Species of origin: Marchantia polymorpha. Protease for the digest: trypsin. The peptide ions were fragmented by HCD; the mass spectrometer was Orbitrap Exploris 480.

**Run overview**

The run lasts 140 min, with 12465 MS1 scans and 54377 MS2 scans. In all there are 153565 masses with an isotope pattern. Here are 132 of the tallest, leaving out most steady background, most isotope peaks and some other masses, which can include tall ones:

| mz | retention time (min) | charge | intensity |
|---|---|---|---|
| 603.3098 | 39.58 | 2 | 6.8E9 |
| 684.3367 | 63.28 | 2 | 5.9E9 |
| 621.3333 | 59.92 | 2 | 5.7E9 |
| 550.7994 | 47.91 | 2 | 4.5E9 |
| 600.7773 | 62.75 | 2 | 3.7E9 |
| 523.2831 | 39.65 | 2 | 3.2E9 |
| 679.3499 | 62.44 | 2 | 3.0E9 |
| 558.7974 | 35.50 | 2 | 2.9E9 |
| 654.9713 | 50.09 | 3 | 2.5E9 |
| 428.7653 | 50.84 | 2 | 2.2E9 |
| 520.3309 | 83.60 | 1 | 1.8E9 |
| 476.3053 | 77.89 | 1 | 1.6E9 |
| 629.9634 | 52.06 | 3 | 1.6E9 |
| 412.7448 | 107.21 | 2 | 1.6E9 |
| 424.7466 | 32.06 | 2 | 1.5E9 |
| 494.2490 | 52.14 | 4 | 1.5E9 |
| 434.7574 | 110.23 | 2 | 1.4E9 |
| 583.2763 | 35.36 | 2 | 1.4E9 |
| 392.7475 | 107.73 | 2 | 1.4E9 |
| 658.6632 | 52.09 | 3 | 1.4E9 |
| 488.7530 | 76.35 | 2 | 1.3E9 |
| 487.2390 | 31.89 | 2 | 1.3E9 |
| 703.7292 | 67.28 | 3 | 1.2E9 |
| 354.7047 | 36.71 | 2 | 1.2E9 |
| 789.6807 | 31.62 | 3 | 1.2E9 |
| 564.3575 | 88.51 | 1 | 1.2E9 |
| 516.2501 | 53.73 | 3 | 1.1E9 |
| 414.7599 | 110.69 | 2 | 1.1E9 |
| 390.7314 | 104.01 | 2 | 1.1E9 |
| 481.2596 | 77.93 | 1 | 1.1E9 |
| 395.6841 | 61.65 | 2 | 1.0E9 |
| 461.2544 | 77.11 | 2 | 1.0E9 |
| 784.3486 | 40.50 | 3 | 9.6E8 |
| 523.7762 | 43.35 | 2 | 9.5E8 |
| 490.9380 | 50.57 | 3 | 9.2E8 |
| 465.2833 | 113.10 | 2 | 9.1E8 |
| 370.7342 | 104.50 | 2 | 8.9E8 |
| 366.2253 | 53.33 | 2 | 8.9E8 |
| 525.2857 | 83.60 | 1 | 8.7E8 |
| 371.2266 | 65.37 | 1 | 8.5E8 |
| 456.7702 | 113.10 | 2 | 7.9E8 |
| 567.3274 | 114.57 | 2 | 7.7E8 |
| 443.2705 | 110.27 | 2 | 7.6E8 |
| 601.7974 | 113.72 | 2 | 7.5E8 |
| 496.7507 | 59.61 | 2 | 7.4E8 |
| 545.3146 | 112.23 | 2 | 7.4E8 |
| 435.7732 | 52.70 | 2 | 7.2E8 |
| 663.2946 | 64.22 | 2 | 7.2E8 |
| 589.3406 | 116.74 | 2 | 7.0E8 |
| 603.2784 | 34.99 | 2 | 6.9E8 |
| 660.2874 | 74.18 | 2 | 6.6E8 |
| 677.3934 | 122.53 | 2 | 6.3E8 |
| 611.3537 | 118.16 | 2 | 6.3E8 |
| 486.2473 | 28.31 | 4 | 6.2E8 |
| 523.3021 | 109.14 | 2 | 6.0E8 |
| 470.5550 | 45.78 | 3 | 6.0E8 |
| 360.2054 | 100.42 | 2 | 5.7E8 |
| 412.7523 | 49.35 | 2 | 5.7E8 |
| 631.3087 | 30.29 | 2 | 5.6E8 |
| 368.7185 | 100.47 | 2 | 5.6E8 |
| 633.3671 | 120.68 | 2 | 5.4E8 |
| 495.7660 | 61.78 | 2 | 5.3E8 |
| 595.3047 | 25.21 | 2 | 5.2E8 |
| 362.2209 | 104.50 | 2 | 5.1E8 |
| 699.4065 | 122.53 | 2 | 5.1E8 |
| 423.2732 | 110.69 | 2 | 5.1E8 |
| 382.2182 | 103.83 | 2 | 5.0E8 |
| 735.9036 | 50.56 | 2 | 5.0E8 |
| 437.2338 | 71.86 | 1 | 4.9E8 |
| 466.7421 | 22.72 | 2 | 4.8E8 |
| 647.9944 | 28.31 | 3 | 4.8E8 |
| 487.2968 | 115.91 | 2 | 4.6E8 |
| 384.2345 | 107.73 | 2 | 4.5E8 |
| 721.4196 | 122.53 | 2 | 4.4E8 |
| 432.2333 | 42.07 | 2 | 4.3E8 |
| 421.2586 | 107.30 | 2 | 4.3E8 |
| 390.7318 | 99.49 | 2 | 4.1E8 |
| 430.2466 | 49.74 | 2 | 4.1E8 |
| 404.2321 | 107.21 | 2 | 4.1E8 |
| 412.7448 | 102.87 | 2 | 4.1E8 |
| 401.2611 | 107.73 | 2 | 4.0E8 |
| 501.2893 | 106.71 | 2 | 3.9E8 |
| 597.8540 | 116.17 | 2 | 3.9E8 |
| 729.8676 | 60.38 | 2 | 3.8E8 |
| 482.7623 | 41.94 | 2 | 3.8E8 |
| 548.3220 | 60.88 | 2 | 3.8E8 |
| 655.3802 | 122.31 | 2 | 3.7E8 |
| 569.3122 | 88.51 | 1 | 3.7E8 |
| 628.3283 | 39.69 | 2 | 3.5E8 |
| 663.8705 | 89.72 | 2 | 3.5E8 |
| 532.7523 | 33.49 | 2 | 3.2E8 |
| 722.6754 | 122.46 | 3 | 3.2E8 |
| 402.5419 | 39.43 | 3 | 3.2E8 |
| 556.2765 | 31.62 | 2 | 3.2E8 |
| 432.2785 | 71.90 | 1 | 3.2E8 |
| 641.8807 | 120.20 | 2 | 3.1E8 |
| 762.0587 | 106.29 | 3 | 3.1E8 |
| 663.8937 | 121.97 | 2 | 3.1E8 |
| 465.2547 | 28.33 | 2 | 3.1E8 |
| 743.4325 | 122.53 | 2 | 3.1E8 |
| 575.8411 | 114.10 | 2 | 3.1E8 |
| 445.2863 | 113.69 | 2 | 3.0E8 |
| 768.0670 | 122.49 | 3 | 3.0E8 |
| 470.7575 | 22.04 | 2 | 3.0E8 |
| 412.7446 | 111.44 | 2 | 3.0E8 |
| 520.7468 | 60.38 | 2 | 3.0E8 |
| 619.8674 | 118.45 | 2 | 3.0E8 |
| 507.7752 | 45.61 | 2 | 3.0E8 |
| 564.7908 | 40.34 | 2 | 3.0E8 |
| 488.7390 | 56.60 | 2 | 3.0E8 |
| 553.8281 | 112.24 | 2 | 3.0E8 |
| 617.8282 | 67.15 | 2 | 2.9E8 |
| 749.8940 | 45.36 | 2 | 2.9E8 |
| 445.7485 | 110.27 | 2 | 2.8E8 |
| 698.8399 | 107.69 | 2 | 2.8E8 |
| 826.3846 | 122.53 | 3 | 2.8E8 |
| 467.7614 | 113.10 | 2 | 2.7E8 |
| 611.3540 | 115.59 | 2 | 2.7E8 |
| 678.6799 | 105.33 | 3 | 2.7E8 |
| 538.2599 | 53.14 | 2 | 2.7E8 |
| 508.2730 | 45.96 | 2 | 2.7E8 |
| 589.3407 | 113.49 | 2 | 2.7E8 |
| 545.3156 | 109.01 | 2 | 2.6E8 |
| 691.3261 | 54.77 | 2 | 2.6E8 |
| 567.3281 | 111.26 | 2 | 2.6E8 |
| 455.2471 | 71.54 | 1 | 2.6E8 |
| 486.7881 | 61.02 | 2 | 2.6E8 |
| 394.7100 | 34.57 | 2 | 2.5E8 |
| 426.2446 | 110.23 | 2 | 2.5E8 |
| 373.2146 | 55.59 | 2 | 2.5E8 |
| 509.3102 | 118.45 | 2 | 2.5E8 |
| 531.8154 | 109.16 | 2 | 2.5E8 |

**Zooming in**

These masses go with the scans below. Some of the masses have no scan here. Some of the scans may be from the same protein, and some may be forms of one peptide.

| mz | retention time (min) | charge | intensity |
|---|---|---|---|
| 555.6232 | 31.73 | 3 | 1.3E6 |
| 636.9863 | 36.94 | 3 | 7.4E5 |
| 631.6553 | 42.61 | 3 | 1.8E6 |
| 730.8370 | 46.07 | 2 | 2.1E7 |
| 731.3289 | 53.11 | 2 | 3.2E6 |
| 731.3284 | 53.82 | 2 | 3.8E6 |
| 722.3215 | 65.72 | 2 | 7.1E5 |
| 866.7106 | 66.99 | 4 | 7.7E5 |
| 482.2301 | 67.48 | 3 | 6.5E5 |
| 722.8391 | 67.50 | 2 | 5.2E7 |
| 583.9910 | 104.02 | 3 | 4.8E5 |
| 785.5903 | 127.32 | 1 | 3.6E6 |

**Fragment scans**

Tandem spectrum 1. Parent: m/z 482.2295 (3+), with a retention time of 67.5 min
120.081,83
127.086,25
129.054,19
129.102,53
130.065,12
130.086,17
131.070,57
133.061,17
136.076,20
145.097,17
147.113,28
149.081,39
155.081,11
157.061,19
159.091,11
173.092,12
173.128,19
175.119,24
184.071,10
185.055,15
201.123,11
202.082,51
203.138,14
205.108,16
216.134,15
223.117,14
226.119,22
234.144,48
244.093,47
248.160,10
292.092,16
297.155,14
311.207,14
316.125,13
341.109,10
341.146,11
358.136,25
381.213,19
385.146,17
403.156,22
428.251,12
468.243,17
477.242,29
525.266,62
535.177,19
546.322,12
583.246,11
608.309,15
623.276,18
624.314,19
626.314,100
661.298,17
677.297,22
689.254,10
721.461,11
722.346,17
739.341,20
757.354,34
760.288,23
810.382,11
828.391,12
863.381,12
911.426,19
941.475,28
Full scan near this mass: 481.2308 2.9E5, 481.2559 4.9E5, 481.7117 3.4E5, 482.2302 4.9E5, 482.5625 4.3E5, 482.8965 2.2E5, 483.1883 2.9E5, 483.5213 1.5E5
Candidates:
  SNNSITAMTGSFSK | 99%
Explained peaks:
147.113 y1
234.144 y2
381.213 y3
468.243 y4
525.266 y5
626.314 y6
757.354 y7
828.391 y8
202.082 b2
316.125 b3
403.156 b4
129.102 y1-H2O
130.086 y1-NH3
216.134 y2-H2O
608.309 y6-H2O
739.341 y7-H2O
810.382 y8-H2O
911.426 y9-H2O
184.071 b2-H2O
185.055 b2-NH3
385.146 b4-H2O
145.097 internal TA-CO
155.081 internal TA-H2O
173.092 internal TA
173.128 internal SI-CO
201.123 internal SI
120.081 imm F

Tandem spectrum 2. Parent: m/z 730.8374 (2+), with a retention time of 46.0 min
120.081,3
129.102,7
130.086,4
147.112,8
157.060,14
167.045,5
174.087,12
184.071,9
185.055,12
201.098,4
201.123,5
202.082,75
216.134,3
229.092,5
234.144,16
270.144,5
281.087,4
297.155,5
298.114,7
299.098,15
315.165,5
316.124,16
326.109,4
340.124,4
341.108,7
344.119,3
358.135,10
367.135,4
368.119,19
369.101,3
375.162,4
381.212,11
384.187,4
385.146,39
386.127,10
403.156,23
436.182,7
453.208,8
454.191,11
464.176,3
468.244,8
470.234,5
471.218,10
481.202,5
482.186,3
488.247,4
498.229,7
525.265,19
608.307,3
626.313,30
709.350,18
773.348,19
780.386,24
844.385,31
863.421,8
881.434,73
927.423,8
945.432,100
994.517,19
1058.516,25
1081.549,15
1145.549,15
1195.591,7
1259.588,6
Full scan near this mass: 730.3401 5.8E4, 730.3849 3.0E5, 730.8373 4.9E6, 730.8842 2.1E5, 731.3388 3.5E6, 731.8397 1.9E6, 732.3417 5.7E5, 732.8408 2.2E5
Compared with scan 1, this peptide measures about 15.99 Da heavier. Recurring here: that scan's b3, b4, y1, y2, y3, y4, y5 and y6. Shifted by that mass: scan 1's y7 to 773.348, y8 to 844.385.
Candidates:
  SNNSITAM(+15.99)TGSFSK | 99%
Explained peaks:
147.112 y1
234.144 y2
381.212 y3
468.244 y4
525.265 y5
626.313 y6
773.348 y7
844.385 y8
945.432 y9
1058.516 y10
1145.549 y11
1259.588 y12
202.082 b2
316.124 b3
403.156 b4
129.102 y1-H2O
130.086 y1-NH3
216.134 y2-H2O
608.307 y6-H2O
709.350 y7-CH4SO
780.386 y8-CH4SO
881.434 y9-CH4SO
927.423 y9-H2O
994.517 y10-CH4SO
1081.549 y11-CH4SO
1195.591 y12-CH4SO
184.071 b2-H2O
185.055 b2-NH3
298.114 b3-H2O
299.098 b3-NH3
385.146 b4-H2O
386.127 b4-NH3
498.229 b5-H2O
174.087 a2
375.162 a4
201.098 internal NN-CO
201.123 internal SI
229.092 internal NN
297.155 internal NSI-H2O
315.165 internal NSI
120.081 imm F

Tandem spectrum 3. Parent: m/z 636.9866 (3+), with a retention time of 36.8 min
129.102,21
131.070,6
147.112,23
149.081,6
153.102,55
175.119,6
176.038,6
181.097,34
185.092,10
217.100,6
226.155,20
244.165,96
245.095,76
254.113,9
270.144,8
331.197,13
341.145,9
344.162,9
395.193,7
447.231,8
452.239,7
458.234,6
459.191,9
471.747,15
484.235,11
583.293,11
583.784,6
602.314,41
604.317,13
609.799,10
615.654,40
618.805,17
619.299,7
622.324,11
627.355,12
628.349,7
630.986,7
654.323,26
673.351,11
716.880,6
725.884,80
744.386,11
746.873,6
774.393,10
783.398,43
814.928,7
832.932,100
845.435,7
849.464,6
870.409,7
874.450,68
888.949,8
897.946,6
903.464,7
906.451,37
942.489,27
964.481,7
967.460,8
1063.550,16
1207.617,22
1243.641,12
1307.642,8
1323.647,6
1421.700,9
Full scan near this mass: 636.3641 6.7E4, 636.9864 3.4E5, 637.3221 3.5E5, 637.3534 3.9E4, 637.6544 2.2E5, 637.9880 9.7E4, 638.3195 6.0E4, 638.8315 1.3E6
Candidates:
  PM(+15.99)VDSRPPAPTAAPSSSPK | 98%
Explained peaks:
147.112 y1
244.165 y2
331.197 y3
602.314 y6
673.351 y7
744.386 y8
845.435 y9
942.489 y10
471.747 y10++
604.317 y13++
725.884 y15++
783.398 y16++
832.932 y17++
906.451 y18++
245.095 b2
344.162 b3
459.191 b4
967.460 b9
484.235 b9++
618.805 b12++
1307.642 b13
654.323 b13++
129.102 y1-H2O
226.155 y2-H2O
716.880 y15-H2O++
774.393 y16-H2O++
874.450 y18-CH4SO++
181.097 b2-CH4SO
395.193 b4-CH4SO
903.464 b9-CH4SO
609.799 b12-H2O++
1243.641 b13-CH4SO
217.100 a2
615.654 parent-CH4SO+++
630.986 parent-H2O+++
185.092 internal PS
270.144 internal APT
458.234 internal VDSR

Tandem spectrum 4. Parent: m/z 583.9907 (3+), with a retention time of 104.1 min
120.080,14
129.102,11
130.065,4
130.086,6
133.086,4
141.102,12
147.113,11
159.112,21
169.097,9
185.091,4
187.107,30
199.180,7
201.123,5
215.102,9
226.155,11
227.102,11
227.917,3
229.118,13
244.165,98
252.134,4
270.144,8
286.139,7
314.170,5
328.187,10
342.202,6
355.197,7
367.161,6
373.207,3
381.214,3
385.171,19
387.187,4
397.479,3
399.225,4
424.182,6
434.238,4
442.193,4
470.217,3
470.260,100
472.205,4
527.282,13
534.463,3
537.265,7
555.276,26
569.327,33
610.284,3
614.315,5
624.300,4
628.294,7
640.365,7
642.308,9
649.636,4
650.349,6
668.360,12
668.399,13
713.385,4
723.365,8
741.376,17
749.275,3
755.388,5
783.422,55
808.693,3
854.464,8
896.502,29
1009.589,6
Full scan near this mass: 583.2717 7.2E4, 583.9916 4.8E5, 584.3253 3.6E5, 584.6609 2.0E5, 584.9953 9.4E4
Candidates:
  VSPATDGLLLDVVPEPK | 99%
Explained peaks:
147.113 y1
244.165 y2
373.207 y3
470.260 y4
569.327 y5
668.399 y6
783.422 y7
896.502 y8
1009.589 y9
187.107 b2
355.197 b4
628.294 b7
741.376 b8
854.464 b9
129.102 y1-H2O
130.086 y1-NH3
226.155 y2-H2O
169.097 b2-H2O
610.284 b7-H2O
723.365 b8-H2O
159.112 a2
713.385 a8
185.091 internal SP
201.123 internal LD-CO
215.102 internal DV
227.102 internal PE
229.118 internal LD
252.134 internal PAT-H2O
270.144 internal PAT
286.139 internal DGL
314.170 internal DVV
328.187 internal LDV
342.202 internal LLD
385.171 internal PATD
387.187 internal TDGL
399.225 internal DGLL
442.193 internal PATDG
555.276 internal PATDGL

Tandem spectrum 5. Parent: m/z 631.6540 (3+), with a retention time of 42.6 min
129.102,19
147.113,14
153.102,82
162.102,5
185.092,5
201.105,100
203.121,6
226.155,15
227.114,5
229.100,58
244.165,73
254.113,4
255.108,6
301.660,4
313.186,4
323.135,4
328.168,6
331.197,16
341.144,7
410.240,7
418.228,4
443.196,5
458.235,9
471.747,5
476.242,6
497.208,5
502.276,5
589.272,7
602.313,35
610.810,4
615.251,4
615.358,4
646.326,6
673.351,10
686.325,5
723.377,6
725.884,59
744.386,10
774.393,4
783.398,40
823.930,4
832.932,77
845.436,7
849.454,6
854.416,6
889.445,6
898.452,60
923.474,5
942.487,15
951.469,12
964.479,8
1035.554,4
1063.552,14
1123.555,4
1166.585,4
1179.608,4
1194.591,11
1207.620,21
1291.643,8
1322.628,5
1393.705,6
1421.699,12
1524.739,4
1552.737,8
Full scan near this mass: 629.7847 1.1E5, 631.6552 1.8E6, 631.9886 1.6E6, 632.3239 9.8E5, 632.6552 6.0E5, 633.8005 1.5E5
Compared with scan 3, the neutral mass is about 16.00 Da lighter. The peaks in common include that scan's y7, y8, y9, y10, y10++, y15++, y16++ and y17++. Moved by the same mass, divided by the ion's charge: that scan's b2 to 229.100, b3 to 328.168, b4 to 443.196, b9 to 951.469, b9++ to 476.242.
Candidates:
  PMVDSRPPAPTAAPSSSPK | 99%
Explained peaks:
147.113 y1
244.165 y2
331.197 y3
418.228 y4
602.313 y6
301.660 y6++
673.351 y7
744.386 y8
845.436 y9
942.487 y10
471.747 y10++
1207.620 y13
725.884 y15++
783.398 y16++
832.932 y17++
898.452 y18++
229.100 b2
328.168 b3
443.196 b4
686.325 b6
951.469 b9
476.242 b9++
610.810 b12++
1291.643 b13
646.326 b13++
129.102 y1-H2O
226.155 y2-H2O
313.186 y3-H2O
774.393 y16-H2O++
823.930 y17-H2O++
889.445 y18-H2O++
201.105 a2
923.474 a9
185.092 internal PS
458.235 internal VDSR

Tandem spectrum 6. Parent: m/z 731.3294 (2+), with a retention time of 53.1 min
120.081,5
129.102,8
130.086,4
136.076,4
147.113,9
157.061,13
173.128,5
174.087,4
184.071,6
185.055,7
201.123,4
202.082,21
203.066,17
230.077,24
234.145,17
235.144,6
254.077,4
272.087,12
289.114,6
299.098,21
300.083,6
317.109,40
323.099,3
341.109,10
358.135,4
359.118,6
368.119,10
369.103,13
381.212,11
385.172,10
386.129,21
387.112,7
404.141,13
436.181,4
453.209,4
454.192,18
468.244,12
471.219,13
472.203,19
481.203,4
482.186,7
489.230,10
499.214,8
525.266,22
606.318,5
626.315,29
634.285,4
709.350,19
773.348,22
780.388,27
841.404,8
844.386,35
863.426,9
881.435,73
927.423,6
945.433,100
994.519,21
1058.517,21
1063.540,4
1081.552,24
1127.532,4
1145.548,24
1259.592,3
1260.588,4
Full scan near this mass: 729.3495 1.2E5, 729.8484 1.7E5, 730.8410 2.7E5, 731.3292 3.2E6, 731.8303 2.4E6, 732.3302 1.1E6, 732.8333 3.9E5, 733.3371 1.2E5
Relative to scan 2, the neutral mass is about 0.98 Da heavier. Shared peaks include that scan's y5, y6, y7, y8, y9, y10, y11 and y12. Shifted by that mass: scan 2's b2 to 203.066, b3 to 317.109, b4 to 404.141.
Candidates:
  SN(+0.98)NSITAM(+15.99)TGSFSK | 60%
  SNN(+0.98)SITAM(+15.99)TGSFSK | 35%
The fragments leave the site open.
Explained peaks, assuming the first:
147.113 y1
234.145 y2
381.212 y3
468.244 y4
525.266 y5
626.315 y6
773.348 y7
844.386 y8
945.433 y9
1058.517 y10
1145.548 y11
1259.592 y12
203.066 b2
317.109 b3
404.141 b4
129.102 y1-H2O
130.086 y1-NH3
709.350 y7-CH4SO
780.388 y8-CH4SO
881.435 y9-CH4SO
927.423 y9-H2O
994.519 y10-CH4SO
1081.552 y11-CH4SO
1127.532 y11-H2O
185.055 b2-H2O
299.098 b3-H2O
300.083 b3-NH3
386.129 b4-H2O
387.112 b4-NH3
499.214 b5-H2O
289.114 a3
173.128 internal SI-CO
174.087 internal NS-CO
184.071 internal NS-H2O
201.123 internal SI
202.082 internal NS
230.077 internal N(+0.98)N
120.081 imm F
1260.588 y12 iso1

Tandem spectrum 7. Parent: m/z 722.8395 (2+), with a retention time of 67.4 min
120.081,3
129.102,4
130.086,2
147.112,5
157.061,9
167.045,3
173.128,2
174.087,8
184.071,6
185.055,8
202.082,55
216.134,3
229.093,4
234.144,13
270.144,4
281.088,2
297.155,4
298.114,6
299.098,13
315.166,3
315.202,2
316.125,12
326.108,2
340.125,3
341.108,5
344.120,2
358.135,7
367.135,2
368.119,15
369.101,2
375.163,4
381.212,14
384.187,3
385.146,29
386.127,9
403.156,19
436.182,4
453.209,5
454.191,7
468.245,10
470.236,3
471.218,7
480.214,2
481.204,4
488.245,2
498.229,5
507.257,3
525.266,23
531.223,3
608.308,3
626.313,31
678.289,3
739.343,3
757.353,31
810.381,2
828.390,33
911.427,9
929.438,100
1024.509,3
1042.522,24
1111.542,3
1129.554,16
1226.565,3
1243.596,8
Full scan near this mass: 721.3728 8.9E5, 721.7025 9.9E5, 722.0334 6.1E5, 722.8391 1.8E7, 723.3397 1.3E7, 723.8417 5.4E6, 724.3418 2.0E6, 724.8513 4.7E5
The same neutral mass as scan 1, at another charge and at about the same time. Recurring here: scan 1's y1, y2, y3, y4, y5, y6, y7 and y8.
Candidates:
  SNNSITAMTGSFSK | 99%
Explained peaks:
147.112 y1
234.144 y2
381.212 y3
468.245 y4
525.266 y5
626.313 y6
757.353 y7
828.390 y8
929.438 y9
1042.522 y10
1129.554 y11
1243.596 y12
202.082 b2
316.125 b3
403.156 b4
129.102 y1-H2O
130.086 y1-NH3
216.134 y2-H2O
507.257 y5-H2O
608.308 y6-H2O
739.343 y7-H2O
810.381 y8-H2O
911.427 y9-H2O
1024.509 y10-H2O
1111.542 y11-H2O
1226.565 y12-NH3
184.071 b2-H2O
185.055 b2-NH3
298.114 b3-H2O
299.098 b3-NH3
385.146 b4-H2O
386.127 b4-NH3
498.229 b5-H2O
174.087 a2
375.163 a4
229.093 internal NN
297.155 internal NSI-H2O
315.166 internal NSI
120.081 imm F

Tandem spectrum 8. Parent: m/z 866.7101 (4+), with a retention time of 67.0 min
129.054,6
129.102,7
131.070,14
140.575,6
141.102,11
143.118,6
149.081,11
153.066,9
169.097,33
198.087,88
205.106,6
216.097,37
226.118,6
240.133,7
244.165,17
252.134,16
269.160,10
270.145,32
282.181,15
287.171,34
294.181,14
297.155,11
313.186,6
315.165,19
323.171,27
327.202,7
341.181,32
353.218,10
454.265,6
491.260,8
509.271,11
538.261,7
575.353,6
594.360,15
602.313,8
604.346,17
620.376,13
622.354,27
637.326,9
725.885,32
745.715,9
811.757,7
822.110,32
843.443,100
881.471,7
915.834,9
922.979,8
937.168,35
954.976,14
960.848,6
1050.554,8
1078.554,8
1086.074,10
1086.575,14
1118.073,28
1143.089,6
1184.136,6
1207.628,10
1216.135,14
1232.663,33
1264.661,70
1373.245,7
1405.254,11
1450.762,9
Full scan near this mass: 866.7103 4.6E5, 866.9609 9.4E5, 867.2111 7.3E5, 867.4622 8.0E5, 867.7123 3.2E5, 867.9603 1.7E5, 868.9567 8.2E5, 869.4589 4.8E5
Against scan 3, this peptide measures about 1554.87 Da heavier. The peaks in common include scan 3's y2, y6 and y15++.
Candidates:
  GSAVPATAPALPPVPTKPM(+15.99)VDSRPPAPTAAPSSSPK | 90%
Explained peaks:
244.165 y2
602.313 y6
1207.628 y13
1450.762 y15
725.885 y15++
954.976 y19++
1118.073 y22++
745.715 y22+++
1216.135 y24++
1264.661 y25++
843.443 y25+++
1405.254 y28++
937.168 y28+++
960.848 y29+++
1050.554 y32+++
216.097 b3
315.165 b4
129.102 y1-H2O
313.186 y3-H2O
922.979 y19-CH4SO++
1086.074 y22-CH4SO++
1184.136 y24-CH4SO++
1232.663 y25-CH4SO++
1373.245 y28-CH4SO++
198.087 b3-H2O
297.155 b4-H2O
637.326 b8-H2O
287.171 a4
141.102 internal PA-CO
169.097 internal PA
240.133 internal APA
252.134 internal PAT-H2O
270.145 internal PAT
282.181 internal PAL
294.181 internal PPV
327.202 internal PTK
341.181 internal PATA
353.218 internal APAL
509.271 internal PATAPA
575.353 internal PALPPV
620.376 internal PPVPTK
1086.575 y22-CH4SO++ iso1

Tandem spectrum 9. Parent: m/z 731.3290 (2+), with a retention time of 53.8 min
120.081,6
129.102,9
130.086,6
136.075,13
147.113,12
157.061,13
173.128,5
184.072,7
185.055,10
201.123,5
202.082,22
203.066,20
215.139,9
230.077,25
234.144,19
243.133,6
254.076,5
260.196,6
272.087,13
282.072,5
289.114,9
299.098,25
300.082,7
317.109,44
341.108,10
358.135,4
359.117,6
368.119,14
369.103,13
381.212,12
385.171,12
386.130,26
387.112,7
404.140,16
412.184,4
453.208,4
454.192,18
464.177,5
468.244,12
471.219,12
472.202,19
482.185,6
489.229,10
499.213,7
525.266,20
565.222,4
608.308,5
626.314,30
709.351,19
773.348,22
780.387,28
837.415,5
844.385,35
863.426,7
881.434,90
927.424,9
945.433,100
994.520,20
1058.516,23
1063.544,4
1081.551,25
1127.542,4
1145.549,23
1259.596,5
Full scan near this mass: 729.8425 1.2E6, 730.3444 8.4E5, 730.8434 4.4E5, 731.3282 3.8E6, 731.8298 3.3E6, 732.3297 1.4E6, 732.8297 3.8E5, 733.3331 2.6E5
Compared with scan 2, this peptide measures about 0.98 Da heavier. The peaks in common include that scan's y5, y6, y7, y8, y9, y10, y11 and y12. Shifted by that mass: scan 2's b2 to 203.066, b3 to 317.109, b4 to 404.140.
Candidates:
  SN(+0.98)NSITAM(+15.99)TGSFSK | 75%
  SNN(+0.98)SITAM(+15.99)TGSFSK | 20%
The fragments leave the site open.
Explained peaks, assuming the first:
147.113 y1
234.144 y2
381.212 y3
468.244 y4
525.266 y5
626.314 y6
773.348 y7
844.385 y8
945.433 y9
1058.516 y10
1145.549 y11
1259.596 y12
203.066 b2
317.109 b3
404.140 b4
129.102 y1-H2O
130.086 y1-NH3
608.308 y6-H2O
709.351 y7-CH4SO
780.387 y8-CH4SO
881.434 y9-CH4SO
927.424 y9-H2O
994.520 y10-CH4SO
1081.551 y11-CH4SO
1127.542 y11-H2O
185.055 b2-H2O
299.098 b3-H2O
300.082 b3-NH3
386.130 b4-H2O
387.112 b4-NH3
499.213 b5-H2O
289.114 a3
173.128 internal SI-CO
184.072 internal NS-H2O
201.123 internal SI
202.082 internal NS
215.139 internal IT
230.077 internal N(+0.98)N
120.081 imm F

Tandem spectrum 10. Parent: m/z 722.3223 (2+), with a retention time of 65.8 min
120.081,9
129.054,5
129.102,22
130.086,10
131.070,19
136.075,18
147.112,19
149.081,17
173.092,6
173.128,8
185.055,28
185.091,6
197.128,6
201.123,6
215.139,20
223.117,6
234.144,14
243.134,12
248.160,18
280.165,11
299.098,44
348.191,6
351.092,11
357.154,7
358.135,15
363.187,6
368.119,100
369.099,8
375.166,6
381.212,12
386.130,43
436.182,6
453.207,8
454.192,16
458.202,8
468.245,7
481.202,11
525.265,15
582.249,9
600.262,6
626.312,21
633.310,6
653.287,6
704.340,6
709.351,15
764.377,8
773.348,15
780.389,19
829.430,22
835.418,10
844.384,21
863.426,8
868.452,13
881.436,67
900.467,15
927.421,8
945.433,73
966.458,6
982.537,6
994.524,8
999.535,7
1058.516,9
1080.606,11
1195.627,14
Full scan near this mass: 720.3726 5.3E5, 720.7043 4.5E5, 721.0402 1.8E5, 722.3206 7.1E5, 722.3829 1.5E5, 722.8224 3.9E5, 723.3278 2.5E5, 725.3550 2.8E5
Against scan 2, this peptide measures about 17.03 Da lighter. Recurring here: scan 2's y3, y4, y5, y6, y7, y8, y9 and y10. Shifted by that mass: scan 2's b2 to 185.055, b3 to 299.098, b4 to 386.130.
Candidates:
  SN(-17.03)NSITAM(+15.99)TGSFSK | 60%
  SNN(-17.03)SITAM(+15.99)TGSFSK | 15%
The fragments leave the site open.
Explained peaks, assuming the first:
147.112 y1
234.144 y2
381.212 y3
468.245 y4
525.265 y5
626.312 y6
773.348 y7
844.384 y8
945.433 y9
1058.516 y10
185.055 b2
299.098 b3
386.130 b4
600.262 b6
129.102 y1-H2O
130.086 y1-NH3
709.351 y7-CH4SO
780.389 y8-CH4SO
881.436 y9-CH4SO
927.421 y9-H2O
994.524 y10-CH4SO
368.119 b4-H2O
369.099 b4-NH3
481.202 b5-H2O
582.249 b6-H2O
653.287 b7-H2O
358.135 a4
173.092 internal TA
173.128 internal SI-CO
197.128 internal IT-H2O
201.123 internal SI
215.139 internal IT
120.081 imm F

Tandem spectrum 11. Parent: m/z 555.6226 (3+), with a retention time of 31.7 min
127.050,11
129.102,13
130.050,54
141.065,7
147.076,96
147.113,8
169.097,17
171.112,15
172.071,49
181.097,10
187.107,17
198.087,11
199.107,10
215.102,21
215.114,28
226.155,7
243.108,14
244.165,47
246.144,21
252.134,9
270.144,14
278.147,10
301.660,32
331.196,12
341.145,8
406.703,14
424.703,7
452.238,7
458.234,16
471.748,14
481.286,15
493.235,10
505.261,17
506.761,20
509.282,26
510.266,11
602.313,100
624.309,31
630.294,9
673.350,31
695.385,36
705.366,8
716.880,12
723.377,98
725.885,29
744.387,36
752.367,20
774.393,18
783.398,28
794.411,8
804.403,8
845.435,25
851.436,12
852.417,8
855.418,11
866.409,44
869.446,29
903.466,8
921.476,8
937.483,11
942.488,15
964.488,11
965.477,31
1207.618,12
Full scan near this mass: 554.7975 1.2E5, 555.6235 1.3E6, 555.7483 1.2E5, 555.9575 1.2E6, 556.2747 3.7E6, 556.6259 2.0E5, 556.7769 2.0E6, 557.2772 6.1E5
Relative to scan 5, the neutral mass is about 228.09 Da lighter. Recurring here: scan 5's y7, y8, y9, y10, y10++, y13, y15++ and y16++. Moved by the same mass: scan 5's b4 to 215.102 (b2 here), b6 to 458.234 (b4 here), b9 to 723.377 (b7 here).
Candidates:
  VDSRPPAPTAAPSSSPK | 99%
Explained peaks:
147.113 y1
244.165 y2
331.196 y3
505.261 y5
602.313 y6
301.660 y6++
673.350 y7
744.387 y8
845.435 y9
942.488 y10
471.748 y10++
1207.618 y13
725.885 y15++
783.398 y16++
215.102 b2
458.234 b4
278.147 b5++
723.377 b7
921.476 b9
129.102 y1-H2O
226.155 y2-H2O
716.880 y15-H2O++
774.393 y16-H2O++
705.366 b7-H2O
903.466 b9-H2O
452.238 b9-H2O++
187.107 a2
695.385 a7
169.097 internal PA
171.112 internal PT-CO
181.097 internal PT-H2O
199.107 internal PT
252.134 internal APT-H2O
270.144 internal APT

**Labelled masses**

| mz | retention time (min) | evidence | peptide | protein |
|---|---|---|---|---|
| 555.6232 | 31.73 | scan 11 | VDSRPPAPTAAPSSSPK | Lipoyl-binding domain-containing protein (A0A176VWN7) |
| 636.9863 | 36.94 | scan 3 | PM(+15.99)VDSRPPAPTAAPSSSPK | Lipoyl-binding domain-containing protein (A0A176VWN7) |
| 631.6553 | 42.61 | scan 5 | PMVDSRPPAPTAAPSSSPK | Lipoyl-binding domain-containing protein (A0A176VWN7) |
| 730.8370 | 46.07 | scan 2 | SNNSITAM(+15.99)TGSFSK | Lipoyl-binding domain-containing protein (A0A176VWN7) |
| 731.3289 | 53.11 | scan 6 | SN(+0.98)NSITAM(+15.99)TGSFSK (site uncertain) | Lipoyl-binding domain-containing protein (A0A176VWN7) |
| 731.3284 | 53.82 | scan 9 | SN(+0.98)NSITAM(+15.99)TGSFSK (site uncertain) | Lipoyl-binding domain-containing protein (A0A176VWN7) |
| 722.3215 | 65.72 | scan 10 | SN(-17.03)NSITAM(+15.99)TGSFSK (uncertain) | Lipoyl-binding domain-containing protein (A0A176VWN7), if the peptide is right |
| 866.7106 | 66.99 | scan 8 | GSAVPATAPALPPVPTKPM(+15.99)VDSRPPAPTAAPSSSPK | Lipoyl-binding domain-containing protein (A0A176VWN7) |
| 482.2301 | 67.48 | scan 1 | SNNSITAMTGSFSK | Lipoyl-binding domain-containing protein (A0A176VWN7) |
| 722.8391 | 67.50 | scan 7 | SNNSITAMTGSFSK | Lipoyl-binding domain-containing protein (A0A176VWN7) |
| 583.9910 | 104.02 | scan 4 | VSPATDGLLLDVVPEPK | Lipoyl-binding domain-containing protein (A0A176VWN7) |
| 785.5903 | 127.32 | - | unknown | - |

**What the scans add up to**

- Scans 1, 2, 3, 4, 5, 6, 7, 8, 9 and 11: 5 peptides of Lipoyl-binding domain-containing protein (AXG93_2210s1080, A0A176VWN7). These scans cover residues 66-82 and 133-182 of its 292 residues. Scan 10 may belong here too.